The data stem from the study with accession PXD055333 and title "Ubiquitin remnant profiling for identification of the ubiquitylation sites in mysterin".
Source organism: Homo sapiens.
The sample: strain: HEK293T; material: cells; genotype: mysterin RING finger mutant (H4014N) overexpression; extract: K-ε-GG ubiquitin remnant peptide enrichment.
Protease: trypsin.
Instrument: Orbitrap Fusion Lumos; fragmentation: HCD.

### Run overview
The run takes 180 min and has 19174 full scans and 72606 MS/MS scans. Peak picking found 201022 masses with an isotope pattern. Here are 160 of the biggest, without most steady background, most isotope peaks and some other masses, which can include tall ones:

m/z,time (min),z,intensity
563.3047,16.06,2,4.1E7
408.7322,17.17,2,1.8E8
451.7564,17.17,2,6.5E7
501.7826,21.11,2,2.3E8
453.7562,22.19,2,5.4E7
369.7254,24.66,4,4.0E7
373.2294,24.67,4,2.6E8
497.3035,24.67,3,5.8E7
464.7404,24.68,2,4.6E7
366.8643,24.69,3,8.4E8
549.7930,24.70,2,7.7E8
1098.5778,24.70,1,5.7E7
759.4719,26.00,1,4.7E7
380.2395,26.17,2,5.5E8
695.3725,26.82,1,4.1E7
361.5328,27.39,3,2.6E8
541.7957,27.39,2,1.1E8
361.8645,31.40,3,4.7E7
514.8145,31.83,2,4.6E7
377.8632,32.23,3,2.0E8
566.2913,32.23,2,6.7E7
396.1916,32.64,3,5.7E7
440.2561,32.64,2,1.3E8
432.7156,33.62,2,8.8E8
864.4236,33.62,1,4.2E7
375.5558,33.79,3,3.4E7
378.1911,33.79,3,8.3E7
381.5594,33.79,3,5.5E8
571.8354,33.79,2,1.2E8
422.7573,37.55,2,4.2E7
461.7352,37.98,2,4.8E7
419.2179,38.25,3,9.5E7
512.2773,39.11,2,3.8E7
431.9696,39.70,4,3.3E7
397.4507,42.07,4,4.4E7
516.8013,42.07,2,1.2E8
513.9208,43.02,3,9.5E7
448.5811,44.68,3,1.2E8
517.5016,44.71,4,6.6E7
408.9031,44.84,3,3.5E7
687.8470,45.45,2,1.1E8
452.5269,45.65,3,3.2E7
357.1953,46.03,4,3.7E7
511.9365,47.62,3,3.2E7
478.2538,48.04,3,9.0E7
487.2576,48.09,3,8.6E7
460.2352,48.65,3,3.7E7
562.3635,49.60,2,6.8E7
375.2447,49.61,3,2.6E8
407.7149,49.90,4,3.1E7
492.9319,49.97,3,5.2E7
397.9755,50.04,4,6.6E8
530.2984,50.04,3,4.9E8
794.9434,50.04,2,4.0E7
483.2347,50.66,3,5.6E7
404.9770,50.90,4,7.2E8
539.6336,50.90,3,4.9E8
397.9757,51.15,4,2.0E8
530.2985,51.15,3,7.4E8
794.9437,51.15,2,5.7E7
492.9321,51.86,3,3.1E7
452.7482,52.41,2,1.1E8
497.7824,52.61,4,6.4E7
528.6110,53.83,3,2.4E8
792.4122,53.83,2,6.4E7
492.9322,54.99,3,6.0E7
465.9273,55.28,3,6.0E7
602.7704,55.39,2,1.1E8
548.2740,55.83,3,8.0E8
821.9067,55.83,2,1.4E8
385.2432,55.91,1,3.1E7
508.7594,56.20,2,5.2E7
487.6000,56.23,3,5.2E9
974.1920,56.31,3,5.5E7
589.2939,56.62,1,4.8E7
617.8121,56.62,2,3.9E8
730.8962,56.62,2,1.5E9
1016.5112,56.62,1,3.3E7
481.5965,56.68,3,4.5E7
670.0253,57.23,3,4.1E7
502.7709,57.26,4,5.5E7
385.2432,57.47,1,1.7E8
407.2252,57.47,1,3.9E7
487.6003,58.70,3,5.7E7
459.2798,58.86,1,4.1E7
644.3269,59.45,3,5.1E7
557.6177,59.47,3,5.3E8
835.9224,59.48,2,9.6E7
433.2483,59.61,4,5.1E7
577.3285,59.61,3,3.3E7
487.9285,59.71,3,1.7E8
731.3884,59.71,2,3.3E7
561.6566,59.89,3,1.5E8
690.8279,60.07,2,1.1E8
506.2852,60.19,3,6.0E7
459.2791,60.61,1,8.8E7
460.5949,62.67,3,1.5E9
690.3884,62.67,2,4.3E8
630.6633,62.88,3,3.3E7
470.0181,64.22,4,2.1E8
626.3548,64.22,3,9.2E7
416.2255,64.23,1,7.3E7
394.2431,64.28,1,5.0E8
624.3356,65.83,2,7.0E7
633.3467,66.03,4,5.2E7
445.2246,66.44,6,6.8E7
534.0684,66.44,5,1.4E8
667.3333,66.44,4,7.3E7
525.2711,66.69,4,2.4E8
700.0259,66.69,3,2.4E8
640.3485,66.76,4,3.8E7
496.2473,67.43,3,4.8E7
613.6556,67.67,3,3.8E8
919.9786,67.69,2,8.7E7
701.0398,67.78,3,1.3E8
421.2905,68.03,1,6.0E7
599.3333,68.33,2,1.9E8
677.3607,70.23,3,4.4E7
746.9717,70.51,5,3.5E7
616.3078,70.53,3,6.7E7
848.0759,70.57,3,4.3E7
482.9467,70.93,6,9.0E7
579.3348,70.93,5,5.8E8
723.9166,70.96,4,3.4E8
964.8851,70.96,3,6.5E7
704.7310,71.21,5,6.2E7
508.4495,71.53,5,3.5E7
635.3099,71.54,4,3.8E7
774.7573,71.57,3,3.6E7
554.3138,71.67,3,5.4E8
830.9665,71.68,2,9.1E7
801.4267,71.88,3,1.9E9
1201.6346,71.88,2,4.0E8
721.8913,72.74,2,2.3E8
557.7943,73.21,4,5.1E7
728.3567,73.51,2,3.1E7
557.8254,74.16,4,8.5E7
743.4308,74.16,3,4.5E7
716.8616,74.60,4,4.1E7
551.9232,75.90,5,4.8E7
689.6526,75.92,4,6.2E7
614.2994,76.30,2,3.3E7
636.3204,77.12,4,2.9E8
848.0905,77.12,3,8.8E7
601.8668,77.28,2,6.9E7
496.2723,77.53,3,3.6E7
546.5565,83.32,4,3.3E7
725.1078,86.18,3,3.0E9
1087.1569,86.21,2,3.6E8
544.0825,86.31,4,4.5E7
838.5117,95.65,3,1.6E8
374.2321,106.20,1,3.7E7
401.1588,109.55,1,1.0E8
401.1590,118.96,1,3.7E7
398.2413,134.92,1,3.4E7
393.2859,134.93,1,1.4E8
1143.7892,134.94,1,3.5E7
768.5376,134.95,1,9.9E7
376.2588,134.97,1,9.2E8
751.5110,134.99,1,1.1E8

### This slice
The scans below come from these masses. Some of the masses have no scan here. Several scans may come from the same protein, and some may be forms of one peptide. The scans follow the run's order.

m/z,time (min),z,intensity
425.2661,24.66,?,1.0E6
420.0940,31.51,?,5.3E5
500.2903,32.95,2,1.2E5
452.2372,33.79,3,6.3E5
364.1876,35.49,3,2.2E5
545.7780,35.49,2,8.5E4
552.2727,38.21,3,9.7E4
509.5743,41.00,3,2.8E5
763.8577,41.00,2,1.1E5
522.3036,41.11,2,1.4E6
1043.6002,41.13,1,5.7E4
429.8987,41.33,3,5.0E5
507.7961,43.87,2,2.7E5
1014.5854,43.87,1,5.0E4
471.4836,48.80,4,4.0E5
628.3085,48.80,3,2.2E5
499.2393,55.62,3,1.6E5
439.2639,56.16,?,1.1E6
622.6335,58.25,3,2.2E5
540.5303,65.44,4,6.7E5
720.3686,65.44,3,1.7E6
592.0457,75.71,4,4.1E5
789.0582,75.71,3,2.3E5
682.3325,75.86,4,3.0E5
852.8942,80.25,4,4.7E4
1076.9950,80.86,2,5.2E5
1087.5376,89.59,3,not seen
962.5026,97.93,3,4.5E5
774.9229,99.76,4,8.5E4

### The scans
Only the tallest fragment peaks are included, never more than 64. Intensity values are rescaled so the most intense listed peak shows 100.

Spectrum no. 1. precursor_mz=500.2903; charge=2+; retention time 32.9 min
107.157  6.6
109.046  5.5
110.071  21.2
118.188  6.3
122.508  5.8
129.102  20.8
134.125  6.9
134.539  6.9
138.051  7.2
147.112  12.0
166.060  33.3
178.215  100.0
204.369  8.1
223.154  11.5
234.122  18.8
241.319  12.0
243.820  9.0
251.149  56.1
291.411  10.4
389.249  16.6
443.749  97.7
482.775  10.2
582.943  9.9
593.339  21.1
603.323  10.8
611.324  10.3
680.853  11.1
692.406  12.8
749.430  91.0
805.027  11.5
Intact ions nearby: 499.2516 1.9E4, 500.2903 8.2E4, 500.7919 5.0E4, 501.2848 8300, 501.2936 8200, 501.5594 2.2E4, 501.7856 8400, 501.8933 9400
What each peak is: {"147.112": "y1", "389.249": "y2", "593.339": "y4", "692.406": "y5", "749.430": "y6", "443.749": "y7 2+", "251.149": "b2", "611.324": "b6", "129.102": "y1-H2O", "223.154": "a2", "110.071": "H immonium"}
Assignment: IHGVGFK(+114.04)K
ID confidence: 0.99

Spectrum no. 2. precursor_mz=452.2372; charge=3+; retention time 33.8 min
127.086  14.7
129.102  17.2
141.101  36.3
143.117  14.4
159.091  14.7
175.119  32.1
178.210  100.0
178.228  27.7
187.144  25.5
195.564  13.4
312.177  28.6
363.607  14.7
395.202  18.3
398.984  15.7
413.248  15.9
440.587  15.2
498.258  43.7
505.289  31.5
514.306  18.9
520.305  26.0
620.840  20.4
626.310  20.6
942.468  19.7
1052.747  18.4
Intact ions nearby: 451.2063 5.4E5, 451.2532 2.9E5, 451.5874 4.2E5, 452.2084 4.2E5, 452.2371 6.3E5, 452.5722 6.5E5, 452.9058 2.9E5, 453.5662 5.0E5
What each peak is: {"175.119": "y1", "312.177": "y2", "498.258": "y3", "626.310": "y4", "942.468": "y7", "413.248": "b3", "514.306": "b4", "159.091": "W immonium"}
Assignment: K(+114.04)AVTTNQWHR
ID confidence: 0.99

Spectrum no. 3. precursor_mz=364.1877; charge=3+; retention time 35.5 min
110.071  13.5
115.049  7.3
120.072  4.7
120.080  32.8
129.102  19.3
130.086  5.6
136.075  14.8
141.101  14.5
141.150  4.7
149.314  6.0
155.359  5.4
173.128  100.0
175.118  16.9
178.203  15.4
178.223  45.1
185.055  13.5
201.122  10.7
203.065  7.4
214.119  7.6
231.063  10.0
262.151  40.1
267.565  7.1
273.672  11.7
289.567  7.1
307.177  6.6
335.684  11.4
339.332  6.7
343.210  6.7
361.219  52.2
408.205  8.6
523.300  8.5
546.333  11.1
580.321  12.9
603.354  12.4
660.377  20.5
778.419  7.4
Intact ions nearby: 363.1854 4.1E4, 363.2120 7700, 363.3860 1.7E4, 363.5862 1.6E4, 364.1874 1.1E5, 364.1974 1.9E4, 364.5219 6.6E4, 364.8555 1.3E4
What each peak is: {"175.118": "y1", "262.151": "y2", "361.219": "y3", "603.354": "y4", "660.377": "y5", "201.122": "b2", "343.210": "y3-H2O", "173.128": "a2", "203.065": "int DD-CO", "231.063": "int DD"}
Assignment: SLDDGK(+114.04)VSR
ID confidence: 0.99

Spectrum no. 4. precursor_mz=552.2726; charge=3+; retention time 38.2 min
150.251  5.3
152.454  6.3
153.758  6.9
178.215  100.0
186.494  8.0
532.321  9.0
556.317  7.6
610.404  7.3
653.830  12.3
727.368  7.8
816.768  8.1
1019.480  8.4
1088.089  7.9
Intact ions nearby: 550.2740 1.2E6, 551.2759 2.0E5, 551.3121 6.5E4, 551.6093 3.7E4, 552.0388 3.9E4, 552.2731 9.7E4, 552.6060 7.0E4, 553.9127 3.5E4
What each peak is: {"653.830": "y11 2+", "727.368": "y12 2+"}
Assignment: SNFSNSADDIK(+114.04)SKK
ID confidence: 0.25
Could also be: SNFSNSADDIKSK(+114.04)K, 0.25
The peaks do not settle the modification site.

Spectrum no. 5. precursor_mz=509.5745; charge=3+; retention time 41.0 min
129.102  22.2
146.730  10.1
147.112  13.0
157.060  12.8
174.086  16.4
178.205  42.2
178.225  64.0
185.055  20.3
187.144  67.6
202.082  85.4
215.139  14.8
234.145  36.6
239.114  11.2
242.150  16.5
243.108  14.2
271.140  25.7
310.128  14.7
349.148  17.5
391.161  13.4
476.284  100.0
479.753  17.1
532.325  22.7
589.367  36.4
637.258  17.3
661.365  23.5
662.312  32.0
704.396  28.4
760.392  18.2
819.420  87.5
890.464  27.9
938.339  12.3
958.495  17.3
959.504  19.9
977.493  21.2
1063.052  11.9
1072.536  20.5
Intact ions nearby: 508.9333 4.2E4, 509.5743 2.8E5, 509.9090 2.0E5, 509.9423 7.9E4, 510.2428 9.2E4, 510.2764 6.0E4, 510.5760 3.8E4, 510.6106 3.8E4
What each peak is: {"147.112": "y1", "234.145": "y2", "476.284": "y3", "589.367": "y4", "704.396": "y5", "819.420": "y6", "890.464": "y7", "977.493": "y8", "202.082": "b2", "349.148": "b3", "637.258": "b6", "938.339": "b9", "129.102": "y1-H2O", "185.055": "b2-NH3", "174.086": "a2"}
Assignment: SNFSNSADDIK(+114.04)SK
ID confidence: 0.99

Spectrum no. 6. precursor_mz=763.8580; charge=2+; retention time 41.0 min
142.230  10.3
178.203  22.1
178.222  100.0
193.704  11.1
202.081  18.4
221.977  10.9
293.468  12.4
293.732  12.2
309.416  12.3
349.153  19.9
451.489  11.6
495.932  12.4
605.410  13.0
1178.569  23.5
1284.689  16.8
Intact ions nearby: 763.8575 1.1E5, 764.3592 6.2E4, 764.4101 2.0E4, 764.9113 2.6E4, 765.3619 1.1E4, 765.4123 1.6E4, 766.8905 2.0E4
What each peak is: {"1178.569": "y10", "202.081": "b2", "349.153": "b3"}
Assignment: SNFSNSADDIK(+114.04)SK
ID confidence: 0.55
Could also be: SNFSNSADDIKSK(+114.04), 0.05
The peaks do not settle the modification site.

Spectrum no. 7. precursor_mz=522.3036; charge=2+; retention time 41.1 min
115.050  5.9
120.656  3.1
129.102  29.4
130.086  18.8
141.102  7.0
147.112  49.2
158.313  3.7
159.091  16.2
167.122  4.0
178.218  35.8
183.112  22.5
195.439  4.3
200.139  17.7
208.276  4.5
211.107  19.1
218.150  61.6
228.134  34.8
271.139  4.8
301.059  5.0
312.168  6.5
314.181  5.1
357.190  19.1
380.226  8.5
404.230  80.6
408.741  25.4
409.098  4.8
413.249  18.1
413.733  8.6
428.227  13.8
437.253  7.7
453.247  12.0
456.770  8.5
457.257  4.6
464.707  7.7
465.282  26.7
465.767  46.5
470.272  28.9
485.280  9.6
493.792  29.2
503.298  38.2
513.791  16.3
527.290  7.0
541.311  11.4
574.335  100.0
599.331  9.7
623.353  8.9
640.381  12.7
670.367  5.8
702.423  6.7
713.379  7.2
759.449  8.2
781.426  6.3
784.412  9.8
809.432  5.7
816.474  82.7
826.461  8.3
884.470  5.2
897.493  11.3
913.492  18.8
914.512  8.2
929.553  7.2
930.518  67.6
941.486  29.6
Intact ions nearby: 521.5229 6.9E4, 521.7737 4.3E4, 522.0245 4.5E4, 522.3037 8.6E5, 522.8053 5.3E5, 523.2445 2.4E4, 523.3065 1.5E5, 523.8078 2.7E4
What each peak is: {"147.112": "y1", "218.150": "y2", "404.230": "y3", "503.298": "y4", "574.335": "y5", "816.474": "y6", "408.741": "y6 2+", "930.518": "y7", "465.767": "y7 2+", "228.134": "b2", "470.272": "b3", "541.311": "b4", "640.381": "b5", "826.461": "b6", "413.733": "b6 2+", "897.493": "b7", "129.102": "y1-H2O", "130.086": "y1-NH3", "913.492": "y7-NH3", "211.107": "b2-NH3", "453.247": "b3-NH3", "623.353": "b5-NH3", "809.432": "b6-NH3", "200.139": "a2", "513.791": "precursor-NH3 2+", "314.181": "int K(+114.04)A", "357.190": "int NK(+114.04)", "413.249": "int K(+114.04)AV", "428.227": "int NK(+114.04)A", "599.331": "int K(+114.04)AVW", "159.091": "W immonium"}
Assignment: LNK(+114.04)AVWAK
ID confidence: 0.99

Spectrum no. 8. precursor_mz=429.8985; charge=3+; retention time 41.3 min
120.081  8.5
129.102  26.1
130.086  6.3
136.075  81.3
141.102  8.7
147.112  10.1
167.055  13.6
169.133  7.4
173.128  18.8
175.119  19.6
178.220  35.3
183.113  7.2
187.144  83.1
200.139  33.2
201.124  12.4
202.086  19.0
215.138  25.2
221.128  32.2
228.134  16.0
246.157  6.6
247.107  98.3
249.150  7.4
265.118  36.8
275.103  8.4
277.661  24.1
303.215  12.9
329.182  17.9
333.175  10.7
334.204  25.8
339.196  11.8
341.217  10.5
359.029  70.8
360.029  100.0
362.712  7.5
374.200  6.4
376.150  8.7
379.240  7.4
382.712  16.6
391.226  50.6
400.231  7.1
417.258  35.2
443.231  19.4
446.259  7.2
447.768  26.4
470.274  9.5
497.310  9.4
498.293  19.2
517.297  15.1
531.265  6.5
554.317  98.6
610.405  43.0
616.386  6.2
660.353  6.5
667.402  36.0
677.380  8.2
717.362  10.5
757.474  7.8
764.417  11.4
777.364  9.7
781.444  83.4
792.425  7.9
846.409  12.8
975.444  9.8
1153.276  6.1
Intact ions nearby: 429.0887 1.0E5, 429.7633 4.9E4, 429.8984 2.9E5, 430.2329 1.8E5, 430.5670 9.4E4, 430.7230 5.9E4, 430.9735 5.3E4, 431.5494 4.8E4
What each peak is: {"175.119": "y1", "417.258": "y2", "554.317": "y3", "277.661": "y3 2+", "667.402": "y4", "334.204": "y4 2+", "781.444": "y5", "391.226": "y5 2+", "447.768": "y6 2+", "498.293": "y7 2+", "400.231": "y2-NH3", "764.417": "y5-NH3", "382.712": "y5-NH3 2+", "275.103": "b2-H2O", "376.150": "b3-H2O", "265.118": "a2", "329.182": "int TIN", "341.217": "int INI", "136.075": "Y immonium"}
Assignment: EYTINIHK(+114.04)R
ID confidence: 0.99

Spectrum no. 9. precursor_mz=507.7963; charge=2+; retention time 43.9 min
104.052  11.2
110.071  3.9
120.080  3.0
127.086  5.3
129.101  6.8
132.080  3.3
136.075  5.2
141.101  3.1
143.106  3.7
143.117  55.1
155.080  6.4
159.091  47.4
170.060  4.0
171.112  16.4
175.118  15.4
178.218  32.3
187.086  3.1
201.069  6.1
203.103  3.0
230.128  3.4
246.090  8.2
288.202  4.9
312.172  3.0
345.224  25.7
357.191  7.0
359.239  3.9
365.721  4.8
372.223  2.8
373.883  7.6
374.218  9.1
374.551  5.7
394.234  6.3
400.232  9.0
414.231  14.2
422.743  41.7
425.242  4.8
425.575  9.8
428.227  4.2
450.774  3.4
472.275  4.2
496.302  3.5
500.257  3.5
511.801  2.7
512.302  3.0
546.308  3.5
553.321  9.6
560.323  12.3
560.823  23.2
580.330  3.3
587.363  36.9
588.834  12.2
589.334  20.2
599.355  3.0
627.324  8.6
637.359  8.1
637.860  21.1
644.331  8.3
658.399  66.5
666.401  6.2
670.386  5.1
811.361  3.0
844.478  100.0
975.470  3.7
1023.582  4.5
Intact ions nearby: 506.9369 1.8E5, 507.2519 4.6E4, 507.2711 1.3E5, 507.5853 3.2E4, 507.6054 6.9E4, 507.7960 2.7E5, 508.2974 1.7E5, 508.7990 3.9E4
What each peak is: {"175.118": "y1", "288.202": "y2", "345.224": "y3", "587.363": "y4", "658.399": "y5", "844.478": "y6", "422.743": "y6 2+", "472.275": "y7 2+", "171.112": "b2", "357.191": "b3", "428.227": "b4", "414.231": "y6-NH3 2+", "143.117": "a2", "400.232": "a4", "500.257": "int WAK(+114.04)", "159.091": "W immonium"}
Assignment: AVWAK(+114.04)GIR
ID confidence: 0.99

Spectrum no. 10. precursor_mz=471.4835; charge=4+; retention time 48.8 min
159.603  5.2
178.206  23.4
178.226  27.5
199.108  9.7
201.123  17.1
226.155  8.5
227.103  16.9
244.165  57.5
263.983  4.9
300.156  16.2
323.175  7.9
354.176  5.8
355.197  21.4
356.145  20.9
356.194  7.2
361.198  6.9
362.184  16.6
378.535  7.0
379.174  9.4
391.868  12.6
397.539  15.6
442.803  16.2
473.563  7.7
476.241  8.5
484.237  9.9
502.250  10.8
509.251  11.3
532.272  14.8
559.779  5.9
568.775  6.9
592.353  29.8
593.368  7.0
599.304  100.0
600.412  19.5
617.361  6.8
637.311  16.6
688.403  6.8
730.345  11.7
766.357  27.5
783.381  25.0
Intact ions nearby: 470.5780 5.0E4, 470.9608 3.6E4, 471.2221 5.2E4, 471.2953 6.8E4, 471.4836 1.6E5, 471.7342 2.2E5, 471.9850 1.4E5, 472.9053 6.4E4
What each peak is: {"244.165": "y2", "502.250": "y4", "599.304": "y5", "300.156": "y5 2+", "730.345": "y6", "783.381": "b6", "226.155": "y2-H2O", "355.197": "y3-H2O", "484.237": "y4-H2O", "361.198": "b3-H2O", "362.184": "b3-NH3", "509.251": "b4-NH3", "637.311": "b5-NH3", "766.357": "b6-NH3", "568.775": "b8-NH3 2+", "199.108": "int PE-CO", "227.103": "int PE", "356.145": "int PEE"}
Assignment: QLHFQEK(+114.04)QMPEEPK
ID confidence: 0.90

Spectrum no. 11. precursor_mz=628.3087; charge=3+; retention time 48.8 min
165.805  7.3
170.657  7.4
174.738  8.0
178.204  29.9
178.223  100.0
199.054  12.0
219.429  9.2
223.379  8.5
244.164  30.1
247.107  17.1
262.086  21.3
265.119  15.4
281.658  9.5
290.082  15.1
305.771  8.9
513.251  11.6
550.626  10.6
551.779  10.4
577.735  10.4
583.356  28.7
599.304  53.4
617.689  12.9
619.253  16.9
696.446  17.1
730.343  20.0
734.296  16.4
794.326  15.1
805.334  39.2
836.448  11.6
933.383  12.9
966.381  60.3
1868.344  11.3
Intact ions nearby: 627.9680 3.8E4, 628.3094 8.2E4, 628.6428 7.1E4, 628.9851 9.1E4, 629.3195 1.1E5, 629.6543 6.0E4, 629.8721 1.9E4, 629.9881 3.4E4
Same neutral mass as scan 10, at another charge and at about the same time. Shared peaks include that scan's y2, y5 and y6.
What each peak is: {"244.164": "y2", "599.304": "y5", "730.343": "y6"}
Assignment: QLHFQEK(+114.04)QMPEEPK
ID confidence: 0.60

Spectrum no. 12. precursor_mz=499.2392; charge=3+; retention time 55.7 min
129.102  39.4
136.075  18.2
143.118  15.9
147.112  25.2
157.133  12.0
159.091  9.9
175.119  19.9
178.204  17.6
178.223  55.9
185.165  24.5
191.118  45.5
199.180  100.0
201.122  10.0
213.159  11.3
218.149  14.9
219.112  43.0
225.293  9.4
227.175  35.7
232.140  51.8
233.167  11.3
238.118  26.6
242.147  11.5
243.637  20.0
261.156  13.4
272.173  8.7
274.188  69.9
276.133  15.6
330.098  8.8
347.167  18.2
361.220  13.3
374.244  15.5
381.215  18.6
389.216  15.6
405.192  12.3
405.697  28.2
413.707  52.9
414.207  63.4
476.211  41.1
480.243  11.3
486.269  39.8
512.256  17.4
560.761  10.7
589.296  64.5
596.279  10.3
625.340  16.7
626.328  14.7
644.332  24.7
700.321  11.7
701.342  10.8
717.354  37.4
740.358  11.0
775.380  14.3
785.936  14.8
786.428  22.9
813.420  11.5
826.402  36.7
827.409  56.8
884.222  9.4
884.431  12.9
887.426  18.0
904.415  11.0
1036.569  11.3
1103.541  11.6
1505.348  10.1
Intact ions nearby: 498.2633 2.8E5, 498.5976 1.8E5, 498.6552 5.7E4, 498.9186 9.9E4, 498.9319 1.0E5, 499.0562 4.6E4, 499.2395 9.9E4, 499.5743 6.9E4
What each peak is: {"175.119": "y1", "274.188": "y2", "389.216": "y3", "486.269": "y4", "243.637": "y4 2+", "644.332": "y6", "775.380": "y7", "904.415": "y8", "219.112": "b2", "626.328": "y6-H2O", "191.118": "a2"}
Assignment: FAMK(+114.04)EMGTPDVR
ID confidence: 0.99

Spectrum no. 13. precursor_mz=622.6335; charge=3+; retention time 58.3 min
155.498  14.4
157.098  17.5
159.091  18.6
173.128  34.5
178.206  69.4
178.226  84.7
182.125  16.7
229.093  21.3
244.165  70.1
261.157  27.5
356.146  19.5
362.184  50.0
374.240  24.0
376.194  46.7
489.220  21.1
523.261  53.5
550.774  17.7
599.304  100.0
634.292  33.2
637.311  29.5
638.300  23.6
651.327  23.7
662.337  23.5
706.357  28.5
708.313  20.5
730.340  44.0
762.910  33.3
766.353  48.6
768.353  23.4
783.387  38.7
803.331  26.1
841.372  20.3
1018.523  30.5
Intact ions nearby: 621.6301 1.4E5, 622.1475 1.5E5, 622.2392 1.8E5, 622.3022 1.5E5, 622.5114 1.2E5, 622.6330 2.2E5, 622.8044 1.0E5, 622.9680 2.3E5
Against scan 10, the neutral mass is about 17.03 Da lighter. The peaks in common include scan 10's y2, y5 and y6. Shifted by that mass: scan 10's b6 to 766.353.
What each peak is: {"244.165": "y2", "599.304": "y5", "730.340": "y6", "550.774": "y8 2+", "362.184": "b3", "637.311": "b5", "766.353": "b6", "634.292": "b9 2+", "841.372": "y7-NH3", "356.146": "int PEE"}
Assignment: (-17.03)-QLHFQEK(+114.04)QMPEEPK
ID confidence: 0.90

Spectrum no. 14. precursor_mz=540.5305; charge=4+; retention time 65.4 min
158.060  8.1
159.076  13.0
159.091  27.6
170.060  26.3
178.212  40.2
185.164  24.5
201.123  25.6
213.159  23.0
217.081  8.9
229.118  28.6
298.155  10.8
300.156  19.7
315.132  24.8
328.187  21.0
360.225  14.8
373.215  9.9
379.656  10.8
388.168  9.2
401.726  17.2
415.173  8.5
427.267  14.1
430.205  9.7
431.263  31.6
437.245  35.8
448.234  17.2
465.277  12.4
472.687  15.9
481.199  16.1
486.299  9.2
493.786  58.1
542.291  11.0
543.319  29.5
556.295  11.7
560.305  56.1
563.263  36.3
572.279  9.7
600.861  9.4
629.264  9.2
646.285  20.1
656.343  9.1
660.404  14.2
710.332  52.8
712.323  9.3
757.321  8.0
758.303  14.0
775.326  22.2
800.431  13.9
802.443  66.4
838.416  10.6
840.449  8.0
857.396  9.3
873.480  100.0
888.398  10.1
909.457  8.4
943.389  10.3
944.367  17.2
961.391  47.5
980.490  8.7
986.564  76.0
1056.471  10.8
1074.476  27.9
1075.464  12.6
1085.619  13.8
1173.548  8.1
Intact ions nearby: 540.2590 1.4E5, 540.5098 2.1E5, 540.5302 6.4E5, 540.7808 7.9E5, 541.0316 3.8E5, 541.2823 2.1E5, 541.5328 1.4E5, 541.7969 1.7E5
What each peak is: {"360.225": "y3", "431.263": "y4", "560.305": "y5", "802.443": "y6", "401.726": "y6 2+", "873.480": "y7", "437.245": "y7 2+", "986.564": "y8", "493.786": "y8 2+", "543.319": "y9 2+", "430.205": "b3", "646.285": "b5", "775.326": "b6", "388.168": "b6 2+", "961.391": "b8", "481.199": "b8 2+", "1074.476": "b9", "1173.548": "b10", "542.291": "y5-H2O", "298.155": "b2-NH3", "629.264": "b5-NH3", "315.132": "b5-NH3 2+", "757.321": "b6-H2O", "758.303": "b6-NH3", "379.656": "b6-NH3 2+", "415.173": "b7-NH3 2+", "943.389": "b8-H2O", "944.367": "b8-NH3", "472.687": "b8-NH3 2+", "1056.471": "b9-H2O", "185.164": "int LV-CO", "201.123": "int DL-CO", "213.159": "int LV", "217.081": "int DT", "229.118": "int DL", "300.156": "int ADL", "328.187": "int DLV", "427.267": "int LAK(+114.04)", "159.091": "W immonium"}
Assignment: WKDTDEADLVLAK(+114.04)EANVK
ID confidence: 0.99

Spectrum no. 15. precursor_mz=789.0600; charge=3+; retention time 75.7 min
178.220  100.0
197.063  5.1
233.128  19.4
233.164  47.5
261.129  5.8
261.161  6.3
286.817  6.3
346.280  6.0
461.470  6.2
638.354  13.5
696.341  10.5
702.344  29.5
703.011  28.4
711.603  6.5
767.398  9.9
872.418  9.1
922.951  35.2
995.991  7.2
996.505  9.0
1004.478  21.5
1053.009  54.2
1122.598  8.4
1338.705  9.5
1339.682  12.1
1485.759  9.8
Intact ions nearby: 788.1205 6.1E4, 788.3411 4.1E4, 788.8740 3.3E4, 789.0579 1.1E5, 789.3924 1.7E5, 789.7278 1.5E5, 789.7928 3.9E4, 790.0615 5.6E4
What each peak is: {"638.354": "y5", "767.398": "y6", "1122.598": "y8", "1338.705": "y10", "1485.759": "y11", "872.418": "y13 2+", "922.951": "y14 2+", "1004.478": "y15 2+", "1053.009": "y16 2+", "702.344": "y16 3+", "261.161": "b2", "233.164": "a2"}
Assignment: FIPYTEEFSEK(+114.04)LEAEYKK
ID confidence: 0.99

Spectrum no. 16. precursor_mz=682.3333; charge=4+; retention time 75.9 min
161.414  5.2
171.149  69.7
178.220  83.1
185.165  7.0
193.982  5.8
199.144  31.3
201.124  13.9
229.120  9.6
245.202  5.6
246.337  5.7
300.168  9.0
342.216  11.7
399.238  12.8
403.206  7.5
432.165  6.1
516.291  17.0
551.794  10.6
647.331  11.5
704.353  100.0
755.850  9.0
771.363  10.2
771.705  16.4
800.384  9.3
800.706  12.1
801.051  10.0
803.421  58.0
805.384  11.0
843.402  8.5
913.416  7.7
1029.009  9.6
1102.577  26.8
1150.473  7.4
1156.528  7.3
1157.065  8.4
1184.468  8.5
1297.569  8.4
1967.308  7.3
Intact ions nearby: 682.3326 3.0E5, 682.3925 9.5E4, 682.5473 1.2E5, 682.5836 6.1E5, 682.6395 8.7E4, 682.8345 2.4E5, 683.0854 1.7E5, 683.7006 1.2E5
What each peak is: {"403.206": "y4", "516.291": "y5", "647.331": "y6", "704.353": "y7", "803.421": "y8", "1102.577": "y10", "551.794": "y10 2+", "800.384": "y21 3+", "843.402": "y22 3+", "199.144": "b2", "171.149": "a2", "201.124": "int VE-CO", "229.120": "int VE", "300.168": "int GK(+114.04)", "342.216": "int K(+114.04)V", "399.238": "int GK(+114.04)V"}
Assignment: VVESPDFSKDEDYLGK(+114.04)VGMLNGGR
ID confidence: 0.90

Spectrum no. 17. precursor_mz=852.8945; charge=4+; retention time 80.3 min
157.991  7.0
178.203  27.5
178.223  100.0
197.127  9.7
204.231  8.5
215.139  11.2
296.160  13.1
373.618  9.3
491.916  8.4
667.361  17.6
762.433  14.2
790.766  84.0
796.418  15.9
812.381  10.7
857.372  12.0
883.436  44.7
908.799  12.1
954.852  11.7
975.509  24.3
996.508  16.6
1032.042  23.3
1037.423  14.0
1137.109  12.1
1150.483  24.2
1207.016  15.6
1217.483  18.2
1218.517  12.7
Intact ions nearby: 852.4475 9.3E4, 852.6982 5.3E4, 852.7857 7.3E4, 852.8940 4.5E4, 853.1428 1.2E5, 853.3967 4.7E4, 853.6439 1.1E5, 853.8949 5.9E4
What each peak is: {"667.361": "y4", "883.436": "y6", "996.508": "y7", "1217.483": "b10", "1037.423": "b17 2+", "1150.483": "b19 2+", "1207.016": "b20 2+"}
Assignment: GFSEEHNTWEPEKNLDC(+57.02)PELISEFMK(+114.04)K
ID confidence: 0.55

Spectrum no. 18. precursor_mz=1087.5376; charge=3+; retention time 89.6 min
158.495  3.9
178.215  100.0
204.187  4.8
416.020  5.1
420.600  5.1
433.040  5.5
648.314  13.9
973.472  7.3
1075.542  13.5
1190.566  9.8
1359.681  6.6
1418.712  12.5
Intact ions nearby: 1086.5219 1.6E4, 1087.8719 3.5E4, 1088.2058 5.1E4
What each peak is: {"1075.542": "y8", "1190.566": "y9", "648.314": "b5", "973.472": "b8"}
Assignment: RDNYVPEVSALDQEIIEVDPDTK(+114.04)EMLK
ID confidence: 0.55

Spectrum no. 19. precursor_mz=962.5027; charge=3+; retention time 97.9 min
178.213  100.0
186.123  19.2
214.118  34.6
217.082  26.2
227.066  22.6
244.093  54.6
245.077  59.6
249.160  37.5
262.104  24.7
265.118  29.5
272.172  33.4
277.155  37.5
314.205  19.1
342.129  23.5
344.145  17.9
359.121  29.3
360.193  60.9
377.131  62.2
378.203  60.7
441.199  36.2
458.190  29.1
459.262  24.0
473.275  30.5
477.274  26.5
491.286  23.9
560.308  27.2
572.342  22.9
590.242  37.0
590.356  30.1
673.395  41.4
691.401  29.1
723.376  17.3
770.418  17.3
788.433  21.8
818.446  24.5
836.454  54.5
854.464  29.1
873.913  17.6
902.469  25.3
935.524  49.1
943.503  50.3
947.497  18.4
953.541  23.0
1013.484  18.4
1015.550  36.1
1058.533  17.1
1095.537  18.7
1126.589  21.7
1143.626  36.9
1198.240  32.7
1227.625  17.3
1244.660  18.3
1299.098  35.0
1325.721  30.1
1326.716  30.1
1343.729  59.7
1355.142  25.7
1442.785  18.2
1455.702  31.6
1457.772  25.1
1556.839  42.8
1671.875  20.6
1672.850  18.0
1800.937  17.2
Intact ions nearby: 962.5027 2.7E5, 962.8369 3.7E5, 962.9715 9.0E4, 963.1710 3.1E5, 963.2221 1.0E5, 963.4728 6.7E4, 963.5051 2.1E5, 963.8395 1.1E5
What each peak is: {"262.104": "y2", "377.131": "y3", "590.242": "y5", "277.155": "b2", "378.203": "b3", "491.286": "b4", "590.356": "b5", "691.401": "b6", "854.464": "b7", "953.541": "b8", "244.093": "y2-H2O", "245.077": "y2-NH3", "359.121": "y3-H2O", "458.190": "y4-H2O", "1013.484": "y9-H2O", "360.193": "b3-H2O", "473.275": "b4-H2O", "572.342": "b5-H2O", "673.395": "b6-H2O", "836.454": "b7-H2O", "935.524": "b8-H2O", "249.160": "a2", "186.123": "int VN-CO", "214.118": "int VN", "265.118": "int YT", "344.145": "int VDE", "459.262": "int YVPV", "477.274": "int YTLV", "788.433": "int PVTTFK(+114.04)"}
Assignment: LYTLVTYVPVTTFK(+114.04)NLQTVNVDEN
ID confidence: 0.90

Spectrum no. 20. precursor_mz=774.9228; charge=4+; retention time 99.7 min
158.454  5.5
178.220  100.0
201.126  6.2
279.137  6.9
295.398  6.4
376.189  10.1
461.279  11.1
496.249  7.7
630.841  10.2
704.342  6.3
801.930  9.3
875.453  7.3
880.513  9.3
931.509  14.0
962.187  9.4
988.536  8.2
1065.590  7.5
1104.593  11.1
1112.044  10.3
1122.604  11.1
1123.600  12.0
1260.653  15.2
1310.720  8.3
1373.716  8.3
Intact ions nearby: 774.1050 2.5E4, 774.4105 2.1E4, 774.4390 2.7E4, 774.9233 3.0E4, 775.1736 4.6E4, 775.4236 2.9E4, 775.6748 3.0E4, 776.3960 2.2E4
What each peak is: {"461.279": "y4", "931.509": "y7", "1260.653": "y10", "630.841": "y10 2+", "1373.716": "y11", "1122.604": "b13", "496.249": "b12-H2O 2+", "1104.593": "b13-H2O", "376.189": "int LFD", "1123.600": "b13 13C"}
Assignment: GGVSVAGHSLGSLILFDILSNQK(+114.04)DLNLSK
ID confidence: 0.60

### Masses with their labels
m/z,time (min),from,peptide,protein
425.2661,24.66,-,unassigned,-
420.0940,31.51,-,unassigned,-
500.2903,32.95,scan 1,IHGVGFK(+114.04)K,RPL31
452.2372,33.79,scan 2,K(+114.04)AVTTNQWHR,SEC23IP
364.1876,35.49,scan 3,SLDDGK(+114.04)VSR,SEC23IP
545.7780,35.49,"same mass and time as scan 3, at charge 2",SLDDGK(+114.04)VSR,SEC23IP
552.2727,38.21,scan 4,SNFSNSADDIK(+114.04)SKK (only a guess),"CBX5, if the peptide is right"
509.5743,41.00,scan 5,SNFSNSADDIK(+114.04)SK,CBX5
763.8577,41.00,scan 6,SNFSNSADDIK(+114.04)SK (uncertain),"CBX5, if the peptide is right"
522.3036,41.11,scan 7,LNK(+114.04)AVWAK,RPL31
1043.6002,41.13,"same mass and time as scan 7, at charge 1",LNK(+114.04)AVWAK,RPL31
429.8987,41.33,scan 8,EYTINIHK(+114.04)R,RPL31
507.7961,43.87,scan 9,AVWAK(+114.04)GIR,RPL31
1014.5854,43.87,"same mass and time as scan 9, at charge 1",AVWAK(+114.04)GIR,RPL31
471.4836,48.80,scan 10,QLHFQEK(+114.04)QMPEEPK,SEC23IP
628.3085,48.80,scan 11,QLHFQEK(+114.04)QMPEEPK (uncertain),"SEC23IP, if the peptide is right"
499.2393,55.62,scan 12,FAMK(+114.04)EMGTPDVR,RPL31
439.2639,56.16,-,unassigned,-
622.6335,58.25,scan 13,(-17.03)-QLHFQEK(+114.04)QMPEEPK,SEC23IP
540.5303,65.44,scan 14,WKDTDEADLVLAK(+114.04)EANVK,CBX5
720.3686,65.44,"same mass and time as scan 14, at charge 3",WKDTDEADLVLAK(+114.04)EANVK,CBX5
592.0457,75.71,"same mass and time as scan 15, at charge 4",FIPYTEEFSEK(+114.04)LEAEYKK,SEC23IP
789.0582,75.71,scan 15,FIPYTEEFSEK(+114.04)LEAEYKK,SEC23IP
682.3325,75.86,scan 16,VVESPDFSKDEDYLGK(+114.04)VGMLNGGR,SEC23IP
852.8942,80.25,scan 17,GFSEEHNTWEPEKNLDC(+57.02)PELISEFMK(+114.04)K (uncertain),"CBX5, if the peptide is right"
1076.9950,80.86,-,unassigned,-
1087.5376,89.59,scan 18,RDNYVPEVSALDQEIIEVDPDTK(+114.04)EMLK (uncertain),"RPS17, if the peptide is right"
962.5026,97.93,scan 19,LYTLVTYVPVTTFK(+114.04)NLQTVNVDEN,RPL31
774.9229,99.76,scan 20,GGVSVAGHSLGSLILFDILSNQK(+114.04)DLNLSK (uncertain),"SEC23IP, if the peptide is right"

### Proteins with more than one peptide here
- Scans 1, 7, 8, 9, 12 and 19: 6 peptides of Large ribosomal subunit protein eL31 (RPL31, P62899). These scans cover residues 24-40, 52-63, 68-78 and 102-125 of its 125 residues.
- Scans 2, 3, 10, 13, 15 and 16: 5 peptides of SEC23-interacting protein (SEC23IP, Q9Y6Y8). These scans cover residues 355-381, 486-494, 617-630 and 923-946 of its 1000 residues. Scans 11 and 20 may belong here too.
- Scans 5 and 14: 2 peptides of Chromobox protein homolog 5 (CBX5, P45973). These scans cover residues 92-104 and 142-159 of its 191 residues. Scans 4, 6 and 17 may belong here too.